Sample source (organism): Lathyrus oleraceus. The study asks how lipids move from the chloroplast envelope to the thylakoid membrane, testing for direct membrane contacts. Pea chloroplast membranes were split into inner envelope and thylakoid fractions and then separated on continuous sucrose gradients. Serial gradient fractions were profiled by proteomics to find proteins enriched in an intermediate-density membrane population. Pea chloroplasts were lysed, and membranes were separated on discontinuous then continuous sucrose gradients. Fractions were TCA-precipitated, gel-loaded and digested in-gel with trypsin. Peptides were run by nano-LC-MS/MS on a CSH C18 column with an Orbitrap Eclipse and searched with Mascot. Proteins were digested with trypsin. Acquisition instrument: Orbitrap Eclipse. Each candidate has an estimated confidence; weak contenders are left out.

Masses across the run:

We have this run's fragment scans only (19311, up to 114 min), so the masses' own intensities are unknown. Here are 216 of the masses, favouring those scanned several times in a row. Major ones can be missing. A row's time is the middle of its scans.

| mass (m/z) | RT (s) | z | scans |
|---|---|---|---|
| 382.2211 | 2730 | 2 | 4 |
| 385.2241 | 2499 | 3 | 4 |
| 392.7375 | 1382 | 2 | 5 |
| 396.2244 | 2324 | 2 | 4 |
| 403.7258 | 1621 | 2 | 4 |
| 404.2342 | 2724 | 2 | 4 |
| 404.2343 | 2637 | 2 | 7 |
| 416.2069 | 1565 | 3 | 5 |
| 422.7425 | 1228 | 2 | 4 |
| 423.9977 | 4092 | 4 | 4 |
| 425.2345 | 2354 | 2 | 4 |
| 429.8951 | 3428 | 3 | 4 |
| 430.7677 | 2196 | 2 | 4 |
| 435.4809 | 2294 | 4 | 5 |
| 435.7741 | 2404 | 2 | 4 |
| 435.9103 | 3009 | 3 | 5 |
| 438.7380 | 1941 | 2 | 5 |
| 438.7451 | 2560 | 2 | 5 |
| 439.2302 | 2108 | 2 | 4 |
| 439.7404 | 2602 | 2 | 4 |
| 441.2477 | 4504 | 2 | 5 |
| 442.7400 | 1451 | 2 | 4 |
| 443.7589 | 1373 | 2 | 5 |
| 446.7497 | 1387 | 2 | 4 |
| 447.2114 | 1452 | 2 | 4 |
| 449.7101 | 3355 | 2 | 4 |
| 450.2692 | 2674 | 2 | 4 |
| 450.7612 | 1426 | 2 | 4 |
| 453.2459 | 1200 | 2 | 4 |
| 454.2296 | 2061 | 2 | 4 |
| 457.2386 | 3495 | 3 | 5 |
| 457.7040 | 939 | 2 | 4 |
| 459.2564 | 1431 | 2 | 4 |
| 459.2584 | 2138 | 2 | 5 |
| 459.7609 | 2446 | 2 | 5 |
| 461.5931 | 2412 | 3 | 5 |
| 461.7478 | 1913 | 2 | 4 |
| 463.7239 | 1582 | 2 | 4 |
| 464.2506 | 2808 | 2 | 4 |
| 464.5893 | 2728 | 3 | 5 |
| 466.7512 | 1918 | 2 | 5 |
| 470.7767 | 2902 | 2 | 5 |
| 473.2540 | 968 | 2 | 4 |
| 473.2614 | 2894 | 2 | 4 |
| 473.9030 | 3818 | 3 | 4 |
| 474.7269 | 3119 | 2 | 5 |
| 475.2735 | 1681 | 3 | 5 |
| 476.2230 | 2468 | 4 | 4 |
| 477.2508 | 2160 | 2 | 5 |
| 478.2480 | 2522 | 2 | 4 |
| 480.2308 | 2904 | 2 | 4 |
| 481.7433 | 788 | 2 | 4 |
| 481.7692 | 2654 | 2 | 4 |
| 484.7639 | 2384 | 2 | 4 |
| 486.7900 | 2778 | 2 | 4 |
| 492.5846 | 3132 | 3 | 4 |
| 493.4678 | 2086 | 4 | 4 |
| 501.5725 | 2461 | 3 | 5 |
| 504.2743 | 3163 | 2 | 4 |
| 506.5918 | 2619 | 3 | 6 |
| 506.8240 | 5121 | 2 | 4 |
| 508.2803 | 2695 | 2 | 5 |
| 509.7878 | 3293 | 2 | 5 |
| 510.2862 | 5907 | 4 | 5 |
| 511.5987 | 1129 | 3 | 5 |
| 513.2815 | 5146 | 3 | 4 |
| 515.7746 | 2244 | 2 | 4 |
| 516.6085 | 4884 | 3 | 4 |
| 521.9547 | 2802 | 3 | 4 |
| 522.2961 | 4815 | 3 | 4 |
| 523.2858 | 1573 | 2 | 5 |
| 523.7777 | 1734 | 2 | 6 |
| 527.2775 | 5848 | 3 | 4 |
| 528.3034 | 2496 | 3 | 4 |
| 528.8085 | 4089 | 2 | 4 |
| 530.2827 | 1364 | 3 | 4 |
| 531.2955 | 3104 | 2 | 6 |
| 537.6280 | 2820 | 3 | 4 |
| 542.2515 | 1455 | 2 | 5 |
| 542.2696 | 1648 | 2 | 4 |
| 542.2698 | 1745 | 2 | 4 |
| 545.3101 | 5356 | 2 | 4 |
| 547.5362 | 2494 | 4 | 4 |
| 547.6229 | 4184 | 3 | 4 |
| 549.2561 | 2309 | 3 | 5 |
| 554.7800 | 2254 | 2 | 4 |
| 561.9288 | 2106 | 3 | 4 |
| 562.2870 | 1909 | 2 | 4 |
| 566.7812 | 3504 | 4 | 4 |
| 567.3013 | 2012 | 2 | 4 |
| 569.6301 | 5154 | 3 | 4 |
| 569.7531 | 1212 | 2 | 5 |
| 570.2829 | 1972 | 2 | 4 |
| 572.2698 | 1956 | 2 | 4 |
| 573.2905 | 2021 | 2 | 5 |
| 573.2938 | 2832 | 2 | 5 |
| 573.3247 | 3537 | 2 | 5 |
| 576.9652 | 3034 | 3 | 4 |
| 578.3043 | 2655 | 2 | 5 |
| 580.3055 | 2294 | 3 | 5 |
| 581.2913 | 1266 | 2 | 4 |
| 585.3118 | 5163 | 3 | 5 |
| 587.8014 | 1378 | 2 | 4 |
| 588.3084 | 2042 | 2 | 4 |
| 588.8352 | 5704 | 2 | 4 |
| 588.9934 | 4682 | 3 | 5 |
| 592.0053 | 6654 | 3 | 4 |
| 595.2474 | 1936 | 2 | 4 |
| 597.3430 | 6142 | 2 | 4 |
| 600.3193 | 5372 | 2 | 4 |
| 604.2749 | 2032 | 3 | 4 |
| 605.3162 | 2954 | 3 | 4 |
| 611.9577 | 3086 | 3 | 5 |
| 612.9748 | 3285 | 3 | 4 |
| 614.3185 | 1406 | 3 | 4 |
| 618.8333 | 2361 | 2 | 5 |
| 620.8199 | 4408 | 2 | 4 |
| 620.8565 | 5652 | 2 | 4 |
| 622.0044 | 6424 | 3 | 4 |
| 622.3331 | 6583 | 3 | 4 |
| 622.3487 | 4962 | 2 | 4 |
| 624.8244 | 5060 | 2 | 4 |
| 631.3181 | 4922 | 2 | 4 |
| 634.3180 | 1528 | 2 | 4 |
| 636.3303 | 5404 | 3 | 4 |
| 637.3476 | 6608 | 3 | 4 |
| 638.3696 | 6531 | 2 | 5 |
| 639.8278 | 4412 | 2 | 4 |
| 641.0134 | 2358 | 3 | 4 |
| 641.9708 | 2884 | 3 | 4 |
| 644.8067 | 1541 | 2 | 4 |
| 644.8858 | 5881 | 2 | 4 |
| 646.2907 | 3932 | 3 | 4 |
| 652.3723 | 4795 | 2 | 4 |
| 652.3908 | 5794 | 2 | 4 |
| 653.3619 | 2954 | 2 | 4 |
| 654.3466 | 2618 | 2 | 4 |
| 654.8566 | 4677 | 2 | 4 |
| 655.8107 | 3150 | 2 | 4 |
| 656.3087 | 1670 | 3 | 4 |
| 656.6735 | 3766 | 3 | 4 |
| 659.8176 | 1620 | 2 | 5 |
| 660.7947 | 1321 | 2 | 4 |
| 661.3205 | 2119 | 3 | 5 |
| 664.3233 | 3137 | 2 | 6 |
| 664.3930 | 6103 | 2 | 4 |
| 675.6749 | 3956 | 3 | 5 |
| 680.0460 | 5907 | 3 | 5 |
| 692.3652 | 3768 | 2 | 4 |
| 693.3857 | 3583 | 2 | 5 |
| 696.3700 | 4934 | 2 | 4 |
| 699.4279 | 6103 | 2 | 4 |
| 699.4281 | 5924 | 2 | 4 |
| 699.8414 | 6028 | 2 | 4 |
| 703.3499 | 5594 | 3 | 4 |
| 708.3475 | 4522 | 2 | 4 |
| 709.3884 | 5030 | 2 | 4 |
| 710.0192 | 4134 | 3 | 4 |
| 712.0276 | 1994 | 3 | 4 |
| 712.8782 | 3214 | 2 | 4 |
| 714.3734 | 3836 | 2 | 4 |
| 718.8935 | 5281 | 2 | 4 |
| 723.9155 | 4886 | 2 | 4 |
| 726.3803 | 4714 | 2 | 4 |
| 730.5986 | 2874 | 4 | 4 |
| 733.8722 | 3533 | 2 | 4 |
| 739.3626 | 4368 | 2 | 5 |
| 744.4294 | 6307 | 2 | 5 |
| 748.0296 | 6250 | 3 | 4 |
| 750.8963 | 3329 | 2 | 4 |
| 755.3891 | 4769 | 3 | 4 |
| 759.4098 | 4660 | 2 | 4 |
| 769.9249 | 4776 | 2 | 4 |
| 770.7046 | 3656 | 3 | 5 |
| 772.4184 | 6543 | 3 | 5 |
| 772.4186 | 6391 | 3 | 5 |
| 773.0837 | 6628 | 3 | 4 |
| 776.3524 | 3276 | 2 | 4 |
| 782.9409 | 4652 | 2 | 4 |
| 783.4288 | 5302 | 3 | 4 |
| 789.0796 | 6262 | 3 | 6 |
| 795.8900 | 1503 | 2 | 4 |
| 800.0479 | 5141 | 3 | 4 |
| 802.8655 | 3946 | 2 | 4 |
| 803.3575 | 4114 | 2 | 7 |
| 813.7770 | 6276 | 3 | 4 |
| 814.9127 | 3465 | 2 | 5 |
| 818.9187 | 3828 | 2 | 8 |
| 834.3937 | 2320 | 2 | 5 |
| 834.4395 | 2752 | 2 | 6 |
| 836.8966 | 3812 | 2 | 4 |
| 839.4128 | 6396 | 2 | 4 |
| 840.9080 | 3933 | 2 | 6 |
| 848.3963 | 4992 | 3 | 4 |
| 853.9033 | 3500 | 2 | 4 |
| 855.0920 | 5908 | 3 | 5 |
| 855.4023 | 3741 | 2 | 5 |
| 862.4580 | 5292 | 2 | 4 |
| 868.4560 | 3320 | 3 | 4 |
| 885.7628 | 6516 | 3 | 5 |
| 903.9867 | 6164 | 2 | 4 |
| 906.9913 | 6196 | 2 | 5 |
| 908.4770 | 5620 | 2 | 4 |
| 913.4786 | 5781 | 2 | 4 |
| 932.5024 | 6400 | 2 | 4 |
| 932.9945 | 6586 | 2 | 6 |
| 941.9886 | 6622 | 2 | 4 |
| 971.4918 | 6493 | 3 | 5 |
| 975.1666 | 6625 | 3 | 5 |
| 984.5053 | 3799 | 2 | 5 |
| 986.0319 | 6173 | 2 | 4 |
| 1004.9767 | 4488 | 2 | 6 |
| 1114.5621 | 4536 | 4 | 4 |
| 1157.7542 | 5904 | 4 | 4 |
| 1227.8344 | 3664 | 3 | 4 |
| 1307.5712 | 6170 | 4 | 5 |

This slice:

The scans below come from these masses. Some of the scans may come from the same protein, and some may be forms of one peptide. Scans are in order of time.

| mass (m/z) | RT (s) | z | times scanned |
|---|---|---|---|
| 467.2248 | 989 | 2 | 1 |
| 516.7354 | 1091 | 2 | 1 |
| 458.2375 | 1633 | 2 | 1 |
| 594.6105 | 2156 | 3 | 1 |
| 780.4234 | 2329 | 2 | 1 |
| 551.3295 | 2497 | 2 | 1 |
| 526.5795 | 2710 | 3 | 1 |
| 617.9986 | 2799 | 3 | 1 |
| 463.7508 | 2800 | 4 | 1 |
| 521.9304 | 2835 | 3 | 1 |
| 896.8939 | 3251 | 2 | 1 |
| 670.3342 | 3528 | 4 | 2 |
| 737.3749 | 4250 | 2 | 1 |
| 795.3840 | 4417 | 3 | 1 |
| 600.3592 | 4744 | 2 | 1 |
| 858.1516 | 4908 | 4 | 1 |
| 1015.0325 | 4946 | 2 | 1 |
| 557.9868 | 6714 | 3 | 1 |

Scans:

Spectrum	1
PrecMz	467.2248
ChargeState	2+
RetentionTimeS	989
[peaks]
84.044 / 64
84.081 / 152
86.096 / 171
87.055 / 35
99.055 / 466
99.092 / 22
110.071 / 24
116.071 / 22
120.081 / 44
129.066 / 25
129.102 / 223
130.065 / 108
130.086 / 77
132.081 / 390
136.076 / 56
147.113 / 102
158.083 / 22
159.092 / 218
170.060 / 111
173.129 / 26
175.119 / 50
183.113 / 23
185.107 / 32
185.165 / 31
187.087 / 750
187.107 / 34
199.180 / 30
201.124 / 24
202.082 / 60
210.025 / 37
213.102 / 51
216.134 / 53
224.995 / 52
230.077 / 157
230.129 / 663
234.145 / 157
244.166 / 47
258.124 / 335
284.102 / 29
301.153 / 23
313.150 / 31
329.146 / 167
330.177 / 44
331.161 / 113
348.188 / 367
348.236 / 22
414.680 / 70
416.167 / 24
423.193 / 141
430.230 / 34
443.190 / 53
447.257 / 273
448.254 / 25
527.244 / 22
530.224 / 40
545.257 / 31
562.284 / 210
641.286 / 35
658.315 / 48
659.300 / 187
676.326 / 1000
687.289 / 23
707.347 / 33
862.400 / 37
Peak identities: 147.113: y1+ +K | 234.145: y2+ +S | 348.188: y3+ +N | 447.257: y4+ +V | 562.284: y5+ +D | 676.326: y6+ +N | 862.400: y7+ +W | 258.124: b2+ +AW | 129.102: y1-H2O+ | 130.086: y1-NH3+ | 216.134: y2-H2O+ | 330.177: y3-H2O+ | 331.161: y3-NH3+ | 430.230: y4-NH3+ | 545.257: y5-NH3+ | 658.315: y6-H2O+ | 659.300: y6-NH3+ | 423.193: y7-NH3++ | 230.129: a2+ | 202.082: NS internal | 230.077: ND internal | 301.153: VNS internal | 329.146: NDV internal | 443.190: NDVN internal | 84.081: Imm-K-NH3 | 87.055: Imm-N | 159.092: Imm-W
Hits: {"AWNDVNSK": "near certain, 99%"}
Source protein: K(+) efflux antiporter 2 (KIW84_045189, A0A9D4XHX9)

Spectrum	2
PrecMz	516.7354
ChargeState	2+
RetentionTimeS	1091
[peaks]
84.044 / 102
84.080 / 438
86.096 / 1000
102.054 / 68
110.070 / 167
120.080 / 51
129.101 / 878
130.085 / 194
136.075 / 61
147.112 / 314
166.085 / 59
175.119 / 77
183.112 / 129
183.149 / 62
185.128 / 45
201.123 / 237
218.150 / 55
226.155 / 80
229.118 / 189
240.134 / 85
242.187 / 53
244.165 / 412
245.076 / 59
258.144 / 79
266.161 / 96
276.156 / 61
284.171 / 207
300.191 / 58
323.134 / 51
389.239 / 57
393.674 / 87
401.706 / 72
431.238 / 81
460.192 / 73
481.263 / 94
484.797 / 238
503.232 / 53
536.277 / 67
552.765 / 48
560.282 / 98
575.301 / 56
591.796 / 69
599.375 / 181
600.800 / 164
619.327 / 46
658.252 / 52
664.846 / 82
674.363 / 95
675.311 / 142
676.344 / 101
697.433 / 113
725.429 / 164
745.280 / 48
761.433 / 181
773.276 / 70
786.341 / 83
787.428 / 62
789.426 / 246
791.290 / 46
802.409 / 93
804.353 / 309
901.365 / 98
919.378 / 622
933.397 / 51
Peak identities: 147.112: y1+ +K | 284.171: y2+ +H | 431.238: y3+ +F | 560.282: y4+ +E | 675.311: y5+ +D | 804.353: y6+ +E | 919.378: y7+ +D | 460.192: y7++ | 229.118: b2+ +ID | 129.101: y1-H2O+ | 130.085: y1-NH3+ | 266.161: y2-H2O+ | 786.341: y6-H2O+ | 393.674: y6-H2O++ | 901.365: y7-H2O+ | 201.123: a2+ | 245.076: DE internal | 84.044: Imm-E-H2O | 84.080: Imm-K-NH3 | 86.096: Imm-L/I | 102.054: Imm-E | 110.070: Imm-H | 120.080: Imm-F
Hits: {"IDEDEFHK": "near certain, 99%"}
Source protein: Plastid transcriptionally active 6 (KIW84_052575, A0A9D5AFF5)

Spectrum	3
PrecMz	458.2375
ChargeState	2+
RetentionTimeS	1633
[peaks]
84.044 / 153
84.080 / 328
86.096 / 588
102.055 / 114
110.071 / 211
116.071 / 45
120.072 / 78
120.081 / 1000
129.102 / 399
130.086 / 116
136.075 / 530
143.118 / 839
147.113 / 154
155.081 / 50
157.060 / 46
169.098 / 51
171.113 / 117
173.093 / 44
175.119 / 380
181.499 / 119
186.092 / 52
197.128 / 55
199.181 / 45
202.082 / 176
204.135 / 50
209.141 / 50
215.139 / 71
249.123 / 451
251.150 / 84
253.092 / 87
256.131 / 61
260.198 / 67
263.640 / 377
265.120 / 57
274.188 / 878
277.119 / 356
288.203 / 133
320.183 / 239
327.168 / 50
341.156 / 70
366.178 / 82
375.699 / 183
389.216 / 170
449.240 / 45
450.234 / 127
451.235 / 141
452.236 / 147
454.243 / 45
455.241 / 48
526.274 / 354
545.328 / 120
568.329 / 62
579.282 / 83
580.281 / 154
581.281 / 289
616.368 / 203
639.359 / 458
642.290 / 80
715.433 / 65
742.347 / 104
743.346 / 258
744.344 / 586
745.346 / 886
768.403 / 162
Peak identities: 175.119: y1+ +R | 274.188: y2+ +V | 389.216: y3+ +D | 526.274: y4+ +H | 263.640: y4++ | 639.359: y5+ +L | 320.183: y5++ | 768.403: y6+ +E | 277.119: b2+ +FE | 642.290: b5+ +LHD | 375.699: y6-H2O++ | 249.123: a2+ | 251.150: LH internal | 253.092: HD internal | 366.178: LHD internal | 84.044: Imm-E-H2O | 86.096: Imm-L/I | 102.055: Imm-E | 110.071: Imm-H | 120.081: Imm-F
Hits: {"FELHDVR": "near certain, 99%"}
Source protein: K(+) efflux antiporter 2 (KIW84_045189, A0A9D4XHX9)

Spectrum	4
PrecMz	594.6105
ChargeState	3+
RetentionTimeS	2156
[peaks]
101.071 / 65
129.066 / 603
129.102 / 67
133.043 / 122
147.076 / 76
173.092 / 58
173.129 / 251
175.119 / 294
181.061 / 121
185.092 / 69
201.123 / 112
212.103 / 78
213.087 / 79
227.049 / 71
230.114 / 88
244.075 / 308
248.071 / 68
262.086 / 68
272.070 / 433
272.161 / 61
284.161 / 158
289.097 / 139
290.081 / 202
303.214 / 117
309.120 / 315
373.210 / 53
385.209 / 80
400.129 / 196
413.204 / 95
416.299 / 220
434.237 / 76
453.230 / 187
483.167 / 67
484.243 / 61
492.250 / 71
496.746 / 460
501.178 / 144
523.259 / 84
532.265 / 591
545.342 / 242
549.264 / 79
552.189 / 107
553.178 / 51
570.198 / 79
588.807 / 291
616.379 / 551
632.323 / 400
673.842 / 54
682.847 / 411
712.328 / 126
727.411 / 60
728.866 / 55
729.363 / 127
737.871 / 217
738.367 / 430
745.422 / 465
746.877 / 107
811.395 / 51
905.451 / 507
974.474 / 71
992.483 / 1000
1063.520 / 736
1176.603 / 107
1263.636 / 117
Peak identities: 175.119: y1+ +R | 303.214: y2+ +K | 416.299: y3+ +L | 545.342: y4+ +E | 616.379: y5+ +A | 745.422: y6+ +E | 373.210: y6++ | 905.451: y7+ +C[Carbamidomethyl] | 453.230: y7++ | 992.483: y8+ +S | 496.746: y8++ | 1063.520: y9+ +A | 532.265: y9++ | 1176.603: y10+ +L | 588.807: y10++ | 1263.636: y11+ +S | 632.323: y11++ | 682.847: y12++ +T | 746.877: y13++ +Q | 290.081: b2+ +EC[Carbamidomethyl] | 727.411: y6-H2O+ | 974.474: y8-H2O+ | 523.259: y9-H2O++ | 673.842: y12-H2O++ | 737.871: y13-H2O++ | 738.367: y13-NH3++ | 272.070: b2-H2O+ | 400.129: b3-H2O+ | 501.178: b4-H2O+ | 262.086: a2+ | 173.129: SL-CO internal | 201.123: SL internal | 212.103: QT-H2O internal | 230.114: QT internal | 248.071: SC[Carbamidomethyl] internal | 272.161: SLA internal | 289.097: C[Carbamidomethyl]Q internal | 101.071: Imm-Q | 133.043: Imm-C(cam)
Hits: {"EC[Carbamidomethyl]QTSLASC[Carbamidomethyl]EAELKR": "near certain, 99%"}
Source protein: K(+) efflux antiporter 2 (KIW84_045189, A0A9D4XHX9)

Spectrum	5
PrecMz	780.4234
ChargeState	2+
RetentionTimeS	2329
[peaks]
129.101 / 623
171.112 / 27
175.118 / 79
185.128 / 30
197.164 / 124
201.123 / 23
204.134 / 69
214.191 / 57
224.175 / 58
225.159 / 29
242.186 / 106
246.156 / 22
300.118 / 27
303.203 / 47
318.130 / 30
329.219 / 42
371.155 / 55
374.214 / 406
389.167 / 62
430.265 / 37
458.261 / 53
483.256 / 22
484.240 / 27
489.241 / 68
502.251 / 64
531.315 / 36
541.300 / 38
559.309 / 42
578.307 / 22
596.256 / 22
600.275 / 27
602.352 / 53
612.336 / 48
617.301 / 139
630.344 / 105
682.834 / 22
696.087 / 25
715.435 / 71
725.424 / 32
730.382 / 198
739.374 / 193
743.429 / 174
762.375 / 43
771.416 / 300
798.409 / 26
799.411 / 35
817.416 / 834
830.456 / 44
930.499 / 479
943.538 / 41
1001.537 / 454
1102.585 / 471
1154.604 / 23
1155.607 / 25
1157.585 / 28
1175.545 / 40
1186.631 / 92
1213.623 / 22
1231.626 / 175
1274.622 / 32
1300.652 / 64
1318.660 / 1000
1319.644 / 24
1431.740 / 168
Peak identities: 175.118: y1+ +R | 246.156: y2+ +A | 374.214: y4+ +GA | 489.241: y5+ +D | 617.301: y6+ +Q | 730.382: y7+ +L | 817.416: y8+ +S | 930.499: y9+ +I | 1001.537: y10+ +A | 1102.585: y11+ +T | 1231.626: y12+ +E | 1318.660: y13+ +S | 1431.740: y14+ +I | 242.186: b2+ +KI | 329.219: b3+ +S | 458.261: b4+ +E | 559.309: b5+ +T | 630.344: b6+ +A | 743.429: b7+ +I | 830.456: b8+ +S | 943.538: b9+ +L | 1186.631: b11+ +QD | 600.275: y6-NH3+ | 799.411: y8-H2O+ | 1213.623: y12-H2O+ | 1300.652: y13-H2O+ | 224.175: b2-H2O+ | 225.159: b2-NH3+ | 541.300: b5-H2O+ | 612.336: b6-H2O+ | 725.424: b7-H2O+ | 214.191: a2+ | 430.265: a4+ | 531.315: a5+ | 602.352: a6+ | 715.435: a7+ | 771.416: p-H2O++ | 185.128: AI internal | 201.123: IS internal | 300.118: SET-H2O internal | 318.130: SET internal | 389.167: SETA internal
Hits: {"KISETAISLQDGAAR": "near certain, 99%"}
Source protein: K(+) efflux antiporter 2 (KIW84_045189, A0A9D4XHX9)

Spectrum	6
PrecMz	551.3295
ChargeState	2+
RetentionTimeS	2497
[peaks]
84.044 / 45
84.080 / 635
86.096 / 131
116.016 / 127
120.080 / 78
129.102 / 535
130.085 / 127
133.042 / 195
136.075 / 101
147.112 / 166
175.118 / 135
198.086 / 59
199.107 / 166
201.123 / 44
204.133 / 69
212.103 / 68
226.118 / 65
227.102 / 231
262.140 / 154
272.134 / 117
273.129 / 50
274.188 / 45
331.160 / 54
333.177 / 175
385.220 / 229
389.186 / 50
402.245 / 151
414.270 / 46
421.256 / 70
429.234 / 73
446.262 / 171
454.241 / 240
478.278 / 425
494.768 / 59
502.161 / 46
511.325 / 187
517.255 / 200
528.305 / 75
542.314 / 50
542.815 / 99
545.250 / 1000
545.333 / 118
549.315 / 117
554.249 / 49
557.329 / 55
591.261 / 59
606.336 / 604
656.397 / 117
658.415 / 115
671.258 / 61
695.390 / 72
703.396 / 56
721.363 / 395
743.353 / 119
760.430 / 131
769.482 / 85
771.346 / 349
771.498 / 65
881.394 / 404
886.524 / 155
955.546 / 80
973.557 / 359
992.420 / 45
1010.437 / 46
Peak identities: 147.112: y1+ +K | 262.140: y2+ +D | 333.177: y3+ +A | 446.262: y4+ +I | 545.333: y5+ +V | 658.415: y6+ +L | 771.498: y7+ +L | 886.524: y8+ +D | 973.557: y9+ +S | 331.160: b3+ +KSD | 557.329: b5+ +LL | 656.397: b6+ +V | 769.482: b7+ +I | 955.546: b9+ +AD | 478.278: b9++ | 129.102: y1-H2O+ | 130.085: y1-NH3+ | 429.234: y4-NH3+ | 528.305: y5-NH3+ | 199.107: b2-NH3+ | 542.815: p-NH3++ | 84.080: Imm-K-NH3 | 86.096: Imm-L/I
Hits: {"KSDLLVIADK": "near certain, 99%"}
Source protein: Plastid transcriptionally active 6 (KIW84_052575, A0A9D5AFF5)

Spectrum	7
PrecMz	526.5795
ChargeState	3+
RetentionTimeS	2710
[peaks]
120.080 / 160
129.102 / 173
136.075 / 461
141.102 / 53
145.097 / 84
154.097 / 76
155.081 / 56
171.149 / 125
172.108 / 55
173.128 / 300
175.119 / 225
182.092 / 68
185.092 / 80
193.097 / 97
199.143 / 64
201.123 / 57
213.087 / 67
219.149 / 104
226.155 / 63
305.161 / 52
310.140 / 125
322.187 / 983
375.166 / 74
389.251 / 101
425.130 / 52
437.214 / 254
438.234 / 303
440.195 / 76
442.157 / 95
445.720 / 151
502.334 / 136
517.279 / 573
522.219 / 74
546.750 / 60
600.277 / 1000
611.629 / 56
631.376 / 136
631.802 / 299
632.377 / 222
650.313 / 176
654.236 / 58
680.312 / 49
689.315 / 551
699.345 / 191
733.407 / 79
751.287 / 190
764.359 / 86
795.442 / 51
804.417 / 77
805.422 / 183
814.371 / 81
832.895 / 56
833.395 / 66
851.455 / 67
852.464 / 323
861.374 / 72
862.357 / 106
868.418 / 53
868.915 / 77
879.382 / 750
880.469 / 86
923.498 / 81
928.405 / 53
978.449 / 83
Peak identities: 175.119: y1+ +R | 322.187: y2+ +F | 437.214: y3+ +D | 600.277: y4+ +Y | 699.345: y5+ +V | 814.371: y6+ +D | 522.219: y8++ +DN | 226.155: b2+ +KP | 438.234: b4+ +PD | 650.313: b6+ +PD | 764.359: b7+ +N | 879.382: b8+ +D | 440.195: b8++ | 978.449: b9+ +V | 305.161: y2-NH3+ | 517.279: b5-H2O+ | 861.374: b8-H2O+ | 862.357: b8-NH3+ | 185.092: PD-CO internal | 213.087: PD internal | 310.140: PPD internal | 442.157: DPDN internal | 654.236: PDPDND internal | 120.080: Imm-F | 136.075: Imm-Y
Hits: {"KPPDPDNDVYDFR": "near certain, 99%"}
Source protein: Plastid transcriptionally active 6 (KIW84_052575, A0A9D5AFF5)

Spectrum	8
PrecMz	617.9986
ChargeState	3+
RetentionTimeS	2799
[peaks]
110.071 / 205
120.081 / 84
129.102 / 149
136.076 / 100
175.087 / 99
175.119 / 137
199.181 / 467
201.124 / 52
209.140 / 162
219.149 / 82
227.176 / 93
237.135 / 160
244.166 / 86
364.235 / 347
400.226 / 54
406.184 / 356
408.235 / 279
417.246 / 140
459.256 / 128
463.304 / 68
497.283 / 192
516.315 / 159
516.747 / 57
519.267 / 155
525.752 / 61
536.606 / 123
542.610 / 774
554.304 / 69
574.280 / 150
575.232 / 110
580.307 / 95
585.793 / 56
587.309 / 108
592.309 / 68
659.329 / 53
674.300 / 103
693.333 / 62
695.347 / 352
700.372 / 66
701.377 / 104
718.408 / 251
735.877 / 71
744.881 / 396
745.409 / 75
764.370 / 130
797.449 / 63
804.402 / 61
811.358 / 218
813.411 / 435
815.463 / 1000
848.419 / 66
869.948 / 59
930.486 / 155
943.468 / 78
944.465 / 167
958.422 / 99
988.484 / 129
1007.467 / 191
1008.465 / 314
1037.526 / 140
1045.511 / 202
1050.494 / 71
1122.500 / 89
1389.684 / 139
Peak identities: 175.119: y1+ +R | 417.246: y3+ +IE | 516.315: y4+ +V | 718.408: y6+ +TT | 815.463: y7+ +P | 408.235: y7++ | 930.486: y8+ +D | 1045.511: y9+ +D | 587.309: y10++ +K | 1389.684: y12+ +SE | 695.347: y12++ | 744.881: y13++ +V | 813.411: y14++ +H | 542.610: y14+++ | 869.948: y15++ +I | 580.307: y15+++ | 227.176: b2+ +II | 364.235: b3+ +H | 463.304: b4+ +V | 1037.526: b9+ | 519.267: b9++ | 701.377: y6-NH3+ | 797.449: y7-H2O+ | 735.877: y13-H2O++ | 804.402: y14-H2O++ | 199.181: a2+ | 201.124: TV internal | 209.140: HV-CO internal | 237.135: HV internal | 110.071: Imm-H
Hits: {"IIHVSEKDDPTTVIER": "near certain, 99%"}
Source protein: Plastid transcriptionally active 6 (KIW84_052575, A0A9D5AFF5)

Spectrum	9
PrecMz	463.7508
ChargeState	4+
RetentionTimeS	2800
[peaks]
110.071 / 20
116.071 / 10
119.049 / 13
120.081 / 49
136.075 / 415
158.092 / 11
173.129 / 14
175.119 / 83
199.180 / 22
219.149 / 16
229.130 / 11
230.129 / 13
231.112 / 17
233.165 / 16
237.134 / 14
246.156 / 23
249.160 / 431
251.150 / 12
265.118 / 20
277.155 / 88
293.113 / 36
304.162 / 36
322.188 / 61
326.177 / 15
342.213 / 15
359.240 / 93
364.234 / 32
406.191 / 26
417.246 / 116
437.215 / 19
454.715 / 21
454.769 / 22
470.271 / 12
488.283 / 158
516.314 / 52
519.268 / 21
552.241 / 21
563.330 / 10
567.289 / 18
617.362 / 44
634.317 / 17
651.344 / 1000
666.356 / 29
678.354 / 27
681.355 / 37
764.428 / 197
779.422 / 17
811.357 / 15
Same neutral mass as scan 8, at another charge and at about the same time. The peaks in common include scan 8's b3+, b9++, y1+, y3+ and y4+.
Peak identities: 175.119: y1+ +R | 304.162: y2+ +E | 417.246: y3+ +I | 516.314: y4+ +V | 617.362: y5+ +T | 364.234: b3+ +IIH | 519.268: b9++ | 158.092: y1-NH3+ | 199.180: a2+ | 110.071: Imm-H
Hits: {"IIHVSEKDDPTTVIER": "very likely, 90%"}
Source protein: Plastid transcriptionally active 6 (KIW84_052575, A0A9D5AFF5)
Probably co-isolated: YLYEIAR (2+), giving 246.156: y2+ | 277.155: b2+ | 359.240: y3+ | 488.283: y4+ | 651.344: y5+ | 764.428: y6+

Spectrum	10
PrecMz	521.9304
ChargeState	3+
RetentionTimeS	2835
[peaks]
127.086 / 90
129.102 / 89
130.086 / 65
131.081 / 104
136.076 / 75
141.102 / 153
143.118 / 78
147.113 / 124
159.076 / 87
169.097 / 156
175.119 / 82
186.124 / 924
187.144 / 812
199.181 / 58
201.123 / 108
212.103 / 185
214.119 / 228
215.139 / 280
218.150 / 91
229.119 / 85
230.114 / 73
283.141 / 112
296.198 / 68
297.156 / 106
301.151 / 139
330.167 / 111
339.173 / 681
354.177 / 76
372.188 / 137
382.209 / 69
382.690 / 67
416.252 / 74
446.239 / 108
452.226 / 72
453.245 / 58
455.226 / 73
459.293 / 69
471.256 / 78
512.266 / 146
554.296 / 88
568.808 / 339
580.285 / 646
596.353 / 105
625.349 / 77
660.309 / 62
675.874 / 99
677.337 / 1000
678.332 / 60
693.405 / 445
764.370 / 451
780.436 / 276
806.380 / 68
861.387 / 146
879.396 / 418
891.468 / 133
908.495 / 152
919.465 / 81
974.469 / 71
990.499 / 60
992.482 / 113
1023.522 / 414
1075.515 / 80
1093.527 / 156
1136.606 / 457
Peak identities: 175.119: y1+ +R | 452.226: y3+ +NY | 580.285: y5+ +GA | 677.337: y6+ +P | 339.173: y6++ | 764.370: y7+ +S | 382.690: y7++ | 879.396: y8+ +D | 992.482: y9+ +L | 1093.527: y10+ +T | 159.076: b2+ +AS | 230.114: b3+ +A | 301.151: b4+ +A | 372.188: b5+ +A | 471.256: b6+ +V | 660.309: y6-NH3+ | 861.387: y8-H2O+ | 974.469: y9-H2O+ | 1075.515: y10-H2O+ | 212.103: b3-H2O+ | 283.141: b4-H2O+ | 354.177: b5-H2O+ | 453.245: b6-H2O+ | 554.296: b7-H2O+ | 131.081: a2+ | 187.144: TL-CO internal | 201.123: VT internal | 215.139: TL internal | 229.119: LD internal | 330.167: TLD internal | 136.076: Imm-Y
Hits: {"ASAAAVTLDSPGANYR": "near certain, 99%"}
Source protein: K(+) efflux antiporter 2 (KIW84_045189, A0A9D4XHX9)
Probably co-isolated: NVTILDQSPHQLAK (3+), giving 147.113: y1+ | 214.119: b2+ | 218.150: y2+ | 459.293: y4+ | 596.353: y5+ | 693.405: y6+ | 780.436: y7+ | 908.495: y8+ | 1023.522: y9+ | 1136.606: y10+

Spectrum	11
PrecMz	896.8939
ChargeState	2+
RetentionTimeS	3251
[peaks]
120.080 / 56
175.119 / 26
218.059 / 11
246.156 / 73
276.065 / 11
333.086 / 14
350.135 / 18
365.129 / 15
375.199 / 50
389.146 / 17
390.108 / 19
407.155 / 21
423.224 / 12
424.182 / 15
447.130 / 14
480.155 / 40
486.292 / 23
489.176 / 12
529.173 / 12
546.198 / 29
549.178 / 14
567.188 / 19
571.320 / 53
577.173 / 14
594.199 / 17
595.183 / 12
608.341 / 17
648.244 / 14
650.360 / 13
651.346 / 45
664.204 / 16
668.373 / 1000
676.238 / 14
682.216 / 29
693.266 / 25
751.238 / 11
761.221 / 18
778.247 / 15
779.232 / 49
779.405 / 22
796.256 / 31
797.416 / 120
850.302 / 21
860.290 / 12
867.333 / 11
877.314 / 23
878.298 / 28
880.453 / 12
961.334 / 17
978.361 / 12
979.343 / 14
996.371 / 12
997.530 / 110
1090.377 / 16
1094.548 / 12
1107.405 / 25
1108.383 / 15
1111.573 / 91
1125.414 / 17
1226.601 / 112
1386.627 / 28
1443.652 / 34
Peak identities: 175.119: y1+ +R | 246.156: y2+ +A | 375.199: y3+ +E | 571.320: y5+ +PV | 668.373: y6+ +P | 797.416: y7+ +E | 997.530: y9+ +VT | 1111.573: y10+ +N | 1226.601: y11+ +D | 1386.627: y12+ +C[Carbamidomethyl] | 1443.652: y13+ +G | 350.135: b3+ +SDF | 407.155: b4+ +G | 567.188: b5+ +C[Carbamidomethyl] | 682.216: b6+ +D | 796.256: b7+ +N | 996.371: b9+ +VT | 1125.414: b10+ +E | 650.360: y6-H2O+ | 651.346: y6-NH3+ | 779.405: y7-H2O+ | 880.453: y8-H2O+ | 1094.548: y10-NH3+ | 389.146: b4-H2O+ | 549.178: b5-H2O+ | 664.204: b6-H2O+ | 778.247: b7-H2O+ | 779.232: b7-NH3+ | 877.314: b8-H2O+ | 878.298: b8-NH3+ | 978.361: b9-H2O+ | 979.343: b9-NH3+ | 1107.405: b10-H2O+ | 1108.383: b10-NH3+ | 218.059: GC[Carbamidomethyl] internal | 276.065: C[Carbamidomethyl]D internal | 333.086: GC[Carbamidomethyl]D internal | 365.129: FGC[Carbamidomethyl] internal | 390.108: C[Carbamidomethyl]DN internal | 423.224: EPPV internal | 447.130: GC[Carbamidomethyl]DN internal | 480.155: DFGC[Carbamidomethyl] internal | 489.176: C[Carbamidomethyl]DNV internal | 120.080: Imm-F
Hits: {"SDFGC[Carbamidomethyl]DNVTEPPVEAR": "near certain, 99%"}
Source protein: Plastid transcriptionally active 6 (KIW84_052575, A0A9D5AFF5)

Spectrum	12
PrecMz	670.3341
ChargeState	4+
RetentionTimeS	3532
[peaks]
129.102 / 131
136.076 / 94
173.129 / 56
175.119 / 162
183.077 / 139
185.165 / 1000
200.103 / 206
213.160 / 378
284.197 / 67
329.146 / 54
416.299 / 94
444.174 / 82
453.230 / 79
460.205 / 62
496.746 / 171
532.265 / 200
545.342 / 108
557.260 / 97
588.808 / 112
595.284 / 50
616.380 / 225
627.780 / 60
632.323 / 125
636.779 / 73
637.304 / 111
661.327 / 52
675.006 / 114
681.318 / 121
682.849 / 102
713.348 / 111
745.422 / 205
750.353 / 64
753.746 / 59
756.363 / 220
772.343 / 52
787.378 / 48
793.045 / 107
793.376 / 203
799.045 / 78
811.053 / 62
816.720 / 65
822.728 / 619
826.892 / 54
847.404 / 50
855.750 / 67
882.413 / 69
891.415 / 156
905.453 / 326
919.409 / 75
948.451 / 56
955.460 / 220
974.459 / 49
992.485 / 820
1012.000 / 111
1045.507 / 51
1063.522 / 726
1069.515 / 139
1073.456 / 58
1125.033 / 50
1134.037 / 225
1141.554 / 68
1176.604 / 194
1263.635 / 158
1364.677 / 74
Relative to scan 4, this peptide measures about 896.50 Da heavier. Recurring here: that scan's y8++, y9+, y9++, y10+, y10++, y11+, y11++ and y12++.
Peak identities: 175.119: y1+ +R | 416.299: y3+ +LK | 545.342: y4+ +E | 616.380: y5+ +A | 745.422: y6+ +E | 905.453: y7+ +C[Carbamidomethyl] | 453.230: y7++ | 992.485: y8+ +S | 496.746: y8++ | 1063.522: y9+ +A | 532.265: y9++ | 1176.604: y10+ +L | 588.808: y10++ | 1263.635: y11+ +S | 632.323: y11++ | 1364.677: y12+ +T | 682.849: y12++ | 826.892: y14++ +C[Carbamidomethyl]Q | 891.415: y15++ +E | 955.460: y16++ +K | 637.304: y16+++ | 1012.000: y17++ +I | 675.006: y17+++ | 1069.515: y18++ +D | 713.348: y18+++ | 1134.037: y19++ +E | 756.363: y19+++ | 799.045: y20+++ +Q | 822.728: y21+++ +A | 855.750: y22+++ +V | 213.160: b2+ +LV | 284.197: b3+ +A | 1045.507: y9-H2O+ | 882.413: y15-H2O++ | 1125.033: y19-H2O++ | 185.165: a2+ | 200.103: AQ internal | 329.146: AQE internal | 444.174: AQED internal
Hits: {"LVAQEDIKEC[Carbamidomethyl]QTSLASC[Carbamidomethyl]EAELKR": "near certain, 99%"}
Source protein: K(+) efflux antiporter 2 (KIW84_045189, A0A9D4XHX9)

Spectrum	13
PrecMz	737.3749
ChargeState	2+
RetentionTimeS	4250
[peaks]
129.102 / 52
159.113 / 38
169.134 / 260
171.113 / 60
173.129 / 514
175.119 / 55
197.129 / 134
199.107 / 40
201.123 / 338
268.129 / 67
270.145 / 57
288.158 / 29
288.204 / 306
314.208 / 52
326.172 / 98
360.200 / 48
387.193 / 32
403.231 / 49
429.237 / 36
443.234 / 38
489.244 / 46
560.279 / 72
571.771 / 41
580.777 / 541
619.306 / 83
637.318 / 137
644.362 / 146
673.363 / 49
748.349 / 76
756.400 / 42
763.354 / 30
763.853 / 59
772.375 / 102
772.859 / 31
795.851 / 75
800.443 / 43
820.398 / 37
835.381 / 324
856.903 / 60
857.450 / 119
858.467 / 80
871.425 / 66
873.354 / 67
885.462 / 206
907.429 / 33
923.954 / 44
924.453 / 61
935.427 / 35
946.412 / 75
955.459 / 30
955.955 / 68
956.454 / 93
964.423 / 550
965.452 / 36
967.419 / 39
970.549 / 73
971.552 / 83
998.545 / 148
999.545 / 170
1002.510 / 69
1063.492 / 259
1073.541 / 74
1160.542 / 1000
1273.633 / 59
Peak identities: 175.119: y1+ +R | 288.204: y2+ +L | 403.231: y3+ +D | 619.306: y5+ +TD | 748.349: y6+ +E | 835.381: y7+ +S | 964.423: y8+ +E | 1063.492: y9+ +V | 1160.542: y10+ +P | 580.777: y10++ | 1273.633: y11+ +L | 637.318: y11++ | 201.123: b2+ +SL | 314.208: b3+ +L | 946.412: y8-H2O+ | 571.771: y10-H2O++ | 173.129: a2+ | 169.134: PV-CO internal | 197.129: PV internal | 326.172: PVE internal
Hits: {"SLLPVESETDDLR": "near certain, 99%"}
Source protein: K(+) efflux antiporter 2 (KIW84_045189, A0A9D4XHX9)

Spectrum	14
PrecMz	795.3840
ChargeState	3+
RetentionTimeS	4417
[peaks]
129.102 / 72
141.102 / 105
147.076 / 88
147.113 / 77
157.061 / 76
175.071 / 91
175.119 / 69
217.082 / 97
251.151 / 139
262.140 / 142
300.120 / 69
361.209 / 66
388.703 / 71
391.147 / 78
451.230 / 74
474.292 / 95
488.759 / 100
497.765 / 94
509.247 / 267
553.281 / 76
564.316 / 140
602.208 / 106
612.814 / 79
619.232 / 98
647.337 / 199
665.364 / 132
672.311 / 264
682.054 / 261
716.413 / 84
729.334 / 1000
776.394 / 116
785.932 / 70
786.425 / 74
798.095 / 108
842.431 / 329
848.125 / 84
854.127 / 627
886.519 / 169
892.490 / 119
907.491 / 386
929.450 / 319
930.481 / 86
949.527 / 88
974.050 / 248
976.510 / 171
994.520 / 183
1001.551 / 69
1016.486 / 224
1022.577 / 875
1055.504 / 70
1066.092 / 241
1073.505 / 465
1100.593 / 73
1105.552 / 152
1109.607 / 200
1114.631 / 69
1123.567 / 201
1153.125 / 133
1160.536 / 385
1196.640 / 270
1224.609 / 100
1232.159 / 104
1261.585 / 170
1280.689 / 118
Peak identities: 175.119: y1+ +R | 509.247: y4+ +GYN | 672.311: y5+ +Y | 729.334: y6+ +G | 929.450: y8+ +SL | 1016.486: y9+ +S | 1073.505: y10+ +G | 1160.536: y11+ +S | 1261.585: y12+ +T | 251.151: b2+ +HL | 451.230: b4+ +AE | 564.316: b5+ +L | 665.364: b6+ +T | 907.491: b8+ +EL | 994.520: b9+ +S | 497.765: b9++ | 1123.567: b10+ +E | 1224.609: b11+ +T | 612.814: b11++ | 776.394: b7-H2O+ | 388.703: b7-H2O++ | 976.510: b9-H2O+ | 488.759: b9-H2O++ | 1105.552: b10-H2O+ | 553.281: b10-H2O++ | 147.076: SS-CO internal | 157.061: SS-H2O internal | 175.071: SS internal | 217.082: SE internal
Hits: {"HLAELTELSETSGSSLGYGYNR": "near certain, 99%"}
Source protein: K(+) efflux antiporter 2 (KIW84_045189, A0A9D4XHX9)

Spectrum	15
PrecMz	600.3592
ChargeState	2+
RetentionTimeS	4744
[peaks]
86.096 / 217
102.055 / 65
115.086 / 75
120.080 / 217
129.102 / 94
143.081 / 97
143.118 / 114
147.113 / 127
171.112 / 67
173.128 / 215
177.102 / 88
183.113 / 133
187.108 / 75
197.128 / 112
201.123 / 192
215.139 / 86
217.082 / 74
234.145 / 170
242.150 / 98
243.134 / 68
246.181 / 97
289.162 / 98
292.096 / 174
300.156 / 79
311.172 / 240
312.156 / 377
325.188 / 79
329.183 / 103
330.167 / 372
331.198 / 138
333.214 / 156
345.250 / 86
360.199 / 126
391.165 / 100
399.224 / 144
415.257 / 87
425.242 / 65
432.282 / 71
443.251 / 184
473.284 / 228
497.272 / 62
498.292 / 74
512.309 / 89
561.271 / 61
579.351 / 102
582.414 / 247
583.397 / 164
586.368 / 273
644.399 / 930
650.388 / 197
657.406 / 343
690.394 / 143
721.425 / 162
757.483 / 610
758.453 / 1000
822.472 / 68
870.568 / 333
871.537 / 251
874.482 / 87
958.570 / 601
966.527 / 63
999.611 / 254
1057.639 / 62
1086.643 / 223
Peak identities: 289.162: y3+ +GGR | 360.199: y4+ +A | 473.284: y5+ +I | 586.368: y6+ +I | 657.406: y7+ +A | 758.453: y8+ +T | 871.537: y9+ +I | 958.570: y10+ +S | 1057.639: y11+ +V | 143.081: b2+ +AA | 242.150: b3+ +V | 329.183: b4+ +S | 311.172: b4-H2O+ | 115.086: a2+ | 86.096: Imm-L/I
Hits: {"AAVSITAIIAGGR": "near certain, 99%"}
Source protein: K(+) efflux antiporter 2 (KIW84_045189, A0A9D4XHX9)
Probably co-isolated: LSELIGIEVVK (2+), giving 147.113: y1+ | 201.123: b2+ | 246.181: y2+ | 330.167: b3+ | 345.250: y3+ | 443.251: b4+ | 644.399: y6+ | 757.483: y7+ | 870.568: y8+ | 999.611: y9+ | 1086.643: y10+

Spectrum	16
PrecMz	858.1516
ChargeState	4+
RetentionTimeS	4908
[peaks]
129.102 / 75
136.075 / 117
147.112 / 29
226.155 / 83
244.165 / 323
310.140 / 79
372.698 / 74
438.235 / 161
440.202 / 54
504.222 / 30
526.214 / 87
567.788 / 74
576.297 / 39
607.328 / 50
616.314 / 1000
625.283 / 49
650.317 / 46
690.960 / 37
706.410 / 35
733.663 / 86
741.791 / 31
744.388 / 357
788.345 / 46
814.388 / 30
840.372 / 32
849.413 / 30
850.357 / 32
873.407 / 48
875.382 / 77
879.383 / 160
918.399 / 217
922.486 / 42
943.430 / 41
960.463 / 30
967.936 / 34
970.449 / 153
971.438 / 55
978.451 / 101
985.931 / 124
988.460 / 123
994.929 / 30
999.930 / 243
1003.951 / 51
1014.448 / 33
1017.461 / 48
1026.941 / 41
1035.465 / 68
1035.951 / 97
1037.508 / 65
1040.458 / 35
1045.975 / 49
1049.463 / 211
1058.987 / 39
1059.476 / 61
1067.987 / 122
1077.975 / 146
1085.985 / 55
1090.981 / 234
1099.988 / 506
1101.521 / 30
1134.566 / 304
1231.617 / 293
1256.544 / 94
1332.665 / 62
Compared with scan 7, this peptide measures about 1851.86 Da heavier. Shared peaks include scan 7's b2+, b4+, b6+, b8+ and b9+.
Peak identities: 147.112: y1+ +K | 244.165: y2+ +P | 706.410: y6+ | 922.486: y8+ +TD | 1037.508: y9+ +D | 1134.566: y10+ +P | 567.788: y10++ | 1231.617: y11+ +P | 616.314: y11++ | 1332.665: y12+ +T | 226.155: b2+ +KP | 438.235: b4+ +PD | 650.317: b6+ +PD | 879.383: b8+ +ND | 978.451: b9+ +V | 1256.544: b11+ +YD | 918.399: b15++ | 999.930: b16++ +Y | 1049.463: b17++ +V | 1099.988: b18++ +T | 733.663: b18+++ | 129.102: y1-H2O+ | 1040.458: b17-H2O++ | 1090.981: b18-H2O++ | 310.140: PPD internal | 526.214: PPDTD internal | 625.283: PPDTDV internal | 136.075: Imm-Y
Hits: {"KPPDPDNDVYDFREM[Oxidation]YVTPPDTDVYSIPK": "near certain, 99%"}
Source protein: Plastid transcriptionally active 6 (KIW84_052575, A0A9D5AFF5)

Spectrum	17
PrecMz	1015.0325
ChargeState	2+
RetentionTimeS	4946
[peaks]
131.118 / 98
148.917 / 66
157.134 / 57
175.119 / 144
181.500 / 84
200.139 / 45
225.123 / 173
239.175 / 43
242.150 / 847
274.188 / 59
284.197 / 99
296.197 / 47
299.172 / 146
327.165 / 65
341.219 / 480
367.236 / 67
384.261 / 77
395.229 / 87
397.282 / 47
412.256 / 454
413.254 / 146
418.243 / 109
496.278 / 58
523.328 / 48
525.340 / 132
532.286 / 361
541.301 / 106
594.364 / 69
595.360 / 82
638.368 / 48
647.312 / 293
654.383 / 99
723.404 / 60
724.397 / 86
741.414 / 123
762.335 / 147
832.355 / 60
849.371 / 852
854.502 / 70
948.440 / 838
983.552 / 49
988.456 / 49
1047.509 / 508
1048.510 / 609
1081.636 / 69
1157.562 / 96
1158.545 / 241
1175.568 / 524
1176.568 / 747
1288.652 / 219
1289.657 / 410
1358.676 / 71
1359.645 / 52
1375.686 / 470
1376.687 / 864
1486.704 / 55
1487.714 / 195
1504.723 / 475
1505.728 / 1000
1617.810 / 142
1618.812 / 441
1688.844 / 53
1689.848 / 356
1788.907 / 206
Peak identities: 175.119: y1+ +R | 274.188: y2+ +V | 418.243: y4+ +GS | 532.286: y5+ +N | 647.312: y6+ +D | 762.335: y7+ +D | 849.371: y8+ +S | 948.440: y9+ +V | 1047.509: y10+ +V | 1175.568: y11+ +Q | 1288.652: y12+ +L | 1375.686: y13+ +S | 1504.723: y14+ +E | 1617.810: y15+ +I | 1688.844: y16+ +A | 242.150: b2+ +LQ | 341.219: b3+ +V | 412.256: b4+ +A | 525.340: b5+ +I | 654.383: b6+ +E | 741.414: b7+ +S | 854.502: b8+ +L | 1081.636: b10+ +QV | 1157.562: y11-H2O+ | 1158.545: y11-NH3+ | 1486.704: y14-H2O+ | 1487.714: y14-NH3+ | 225.123: b2-NH3+ | 395.229: b4-NH3+ | 723.404: b7-H2O+ | 724.397: b7-NH3+ | 384.261: a4+ | 284.197: VAI internal | 299.172: QVA internal | 1048.510: y10+ 13C | 1176.568: y11+ 13C
Hits: {"LQVAIESLQVVSDDNGSVR": "near certain, 99%"}
Source protein: K(+) efflux antiporter 2 (KIW84_045189, A0A9D4XHX9)

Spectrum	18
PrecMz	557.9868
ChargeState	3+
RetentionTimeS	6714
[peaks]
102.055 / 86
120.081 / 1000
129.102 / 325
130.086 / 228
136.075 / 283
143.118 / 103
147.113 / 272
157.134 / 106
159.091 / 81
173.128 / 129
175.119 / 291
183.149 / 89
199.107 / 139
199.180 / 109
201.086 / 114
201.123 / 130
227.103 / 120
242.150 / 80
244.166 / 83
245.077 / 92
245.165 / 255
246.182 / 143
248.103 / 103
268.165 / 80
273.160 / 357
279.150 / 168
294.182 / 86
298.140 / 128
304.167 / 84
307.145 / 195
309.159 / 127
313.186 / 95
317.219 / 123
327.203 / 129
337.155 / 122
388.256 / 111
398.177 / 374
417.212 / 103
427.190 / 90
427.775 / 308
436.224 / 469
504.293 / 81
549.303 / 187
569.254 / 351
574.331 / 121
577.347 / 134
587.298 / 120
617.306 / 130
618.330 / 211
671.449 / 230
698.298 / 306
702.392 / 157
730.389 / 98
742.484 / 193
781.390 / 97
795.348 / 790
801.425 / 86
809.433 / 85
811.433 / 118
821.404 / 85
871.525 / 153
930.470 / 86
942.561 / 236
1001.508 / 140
Peak identities: 147.113: y1+ +K | 246.182: y2+ +V | 317.219: y3+ +A | 388.256: y4+ +A | 671.449: y7+ +LGL | 742.484: y8+ +A | 871.525: y9+ +E | 942.561: y10+ +A | 617.306: b7+ | 730.389: b8+ +I | 801.425: b9+ +A | 930.470: b10+ +E | 1001.508: b11+ +A | 129.102: y1-H2O+ | 130.086: y1-NH3+ | 702.392: a8+ | 242.150: ALG internal | 304.167: VGF internal | 313.186: QAI internal | 102.055: Imm-E | 120.081: Imm-F
Hits: {"GGVGFQAIAEALGLAAVK": "near certain, 99%"}
Source protein: K(+) efflux antiporter 2 (KIW84_045189, A0A9D4XHX9)

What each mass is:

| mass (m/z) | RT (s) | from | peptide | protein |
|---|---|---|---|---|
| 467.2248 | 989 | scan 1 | AWNDVNSK | K(+) efflux antiporter 2 (A0A9D4XHX9) |
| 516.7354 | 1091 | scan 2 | IDEDEFHK | Plastid transcriptionally active 6 (A0A9D5AFF5) |
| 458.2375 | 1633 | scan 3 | FELHDVR | K(+) efflux antiporter 2 (A0A9D4XHX9) |
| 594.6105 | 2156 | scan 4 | EC[Carbamidomethyl]QTSLASC[Carbamidomethyl]EAELKR | K(+) efflux antiporter 2 (A0A9D4XHX9) |
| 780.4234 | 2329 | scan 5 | KISETAISLQDGAAR | K(+) efflux antiporter 2 (A0A9D4XHX9) |
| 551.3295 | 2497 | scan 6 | KSDLLVIADK | Plastid transcriptionally active 6 (A0A9D5AFF5) |
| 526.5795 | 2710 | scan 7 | KPPDPDNDVYDFR | Plastid transcriptionally active 6 (A0A9D5AFF5) |
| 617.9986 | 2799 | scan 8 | IIHVSEKDDPTTVIER | Plastid transcriptionally active 6 (A0A9D5AFF5) |
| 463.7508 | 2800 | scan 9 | IIHVSEKDDPTTVIER | Plastid transcriptionally active 6 (A0A9D5AFF5) |
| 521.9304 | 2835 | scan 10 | ASAAAVTLDSPGANYR | K(+) efflux antiporter 2 (A0A9D4XHX9) |
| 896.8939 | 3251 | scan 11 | SDFGC[Carbamidomethyl]DNVTEPPVEAR | Plastid transcriptionally active 6 (A0A9D5AFF5) |
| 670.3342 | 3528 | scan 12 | LVAQEDIKEC[Carbamidomethyl]QTSLASC[Carbamidomethyl]EAELKR | K(+) efflux antiporter 2 (A0A9D4XHX9) |
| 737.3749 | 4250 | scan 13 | SLLPVESETDDLR | K(+) efflux antiporter 2 (A0A9D4XHX9) |
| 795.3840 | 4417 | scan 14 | HLAELTELSETSGSSLGYGYNR | K(+) efflux antiporter 2 (A0A9D4XHX9) |
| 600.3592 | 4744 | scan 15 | AAVSITAIIAGGR | K(+) efflux antiporter 2 (A0A9D4XHX9) |
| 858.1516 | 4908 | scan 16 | KPPDPDNDVYDFREM[Oxidation]YVTPPDTDVYSIPK | Plastid transcriptionally active 6 (A0A9D5AFF5) |
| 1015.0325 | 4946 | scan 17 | LQVAIESLQVVSDDNGSVR | K(+) efflux antiporter 2 (A0A9D4XHX9) |
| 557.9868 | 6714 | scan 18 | GGVGFQAIAEALGLAAVK | K(+) efflux antiporter 2 (A0A9D4XHX9) |

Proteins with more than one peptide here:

- Scans 1, 3, 4, 5, 10, 12, 13, 14, 15, 17 and 18: 11 peptides of K(+) efflux antiporter 2 (KIW84_045189, A0A9D4XHX9). These scans cover residues 153-175, 207-225, 244-266, 747-777, 962-981, 1046-1061 and 1133-1154 of its 1171 residues.
- Scans 2, 6, 7, 8, 9, 11 and 16: 6 peptides of Plastid transcriptionally active 6 (KIW84_052575, A0A9D5AFF5). These scans cover residues 122-129, 141-169, 184-199, 264-273 and 279-294 of its 320 residues.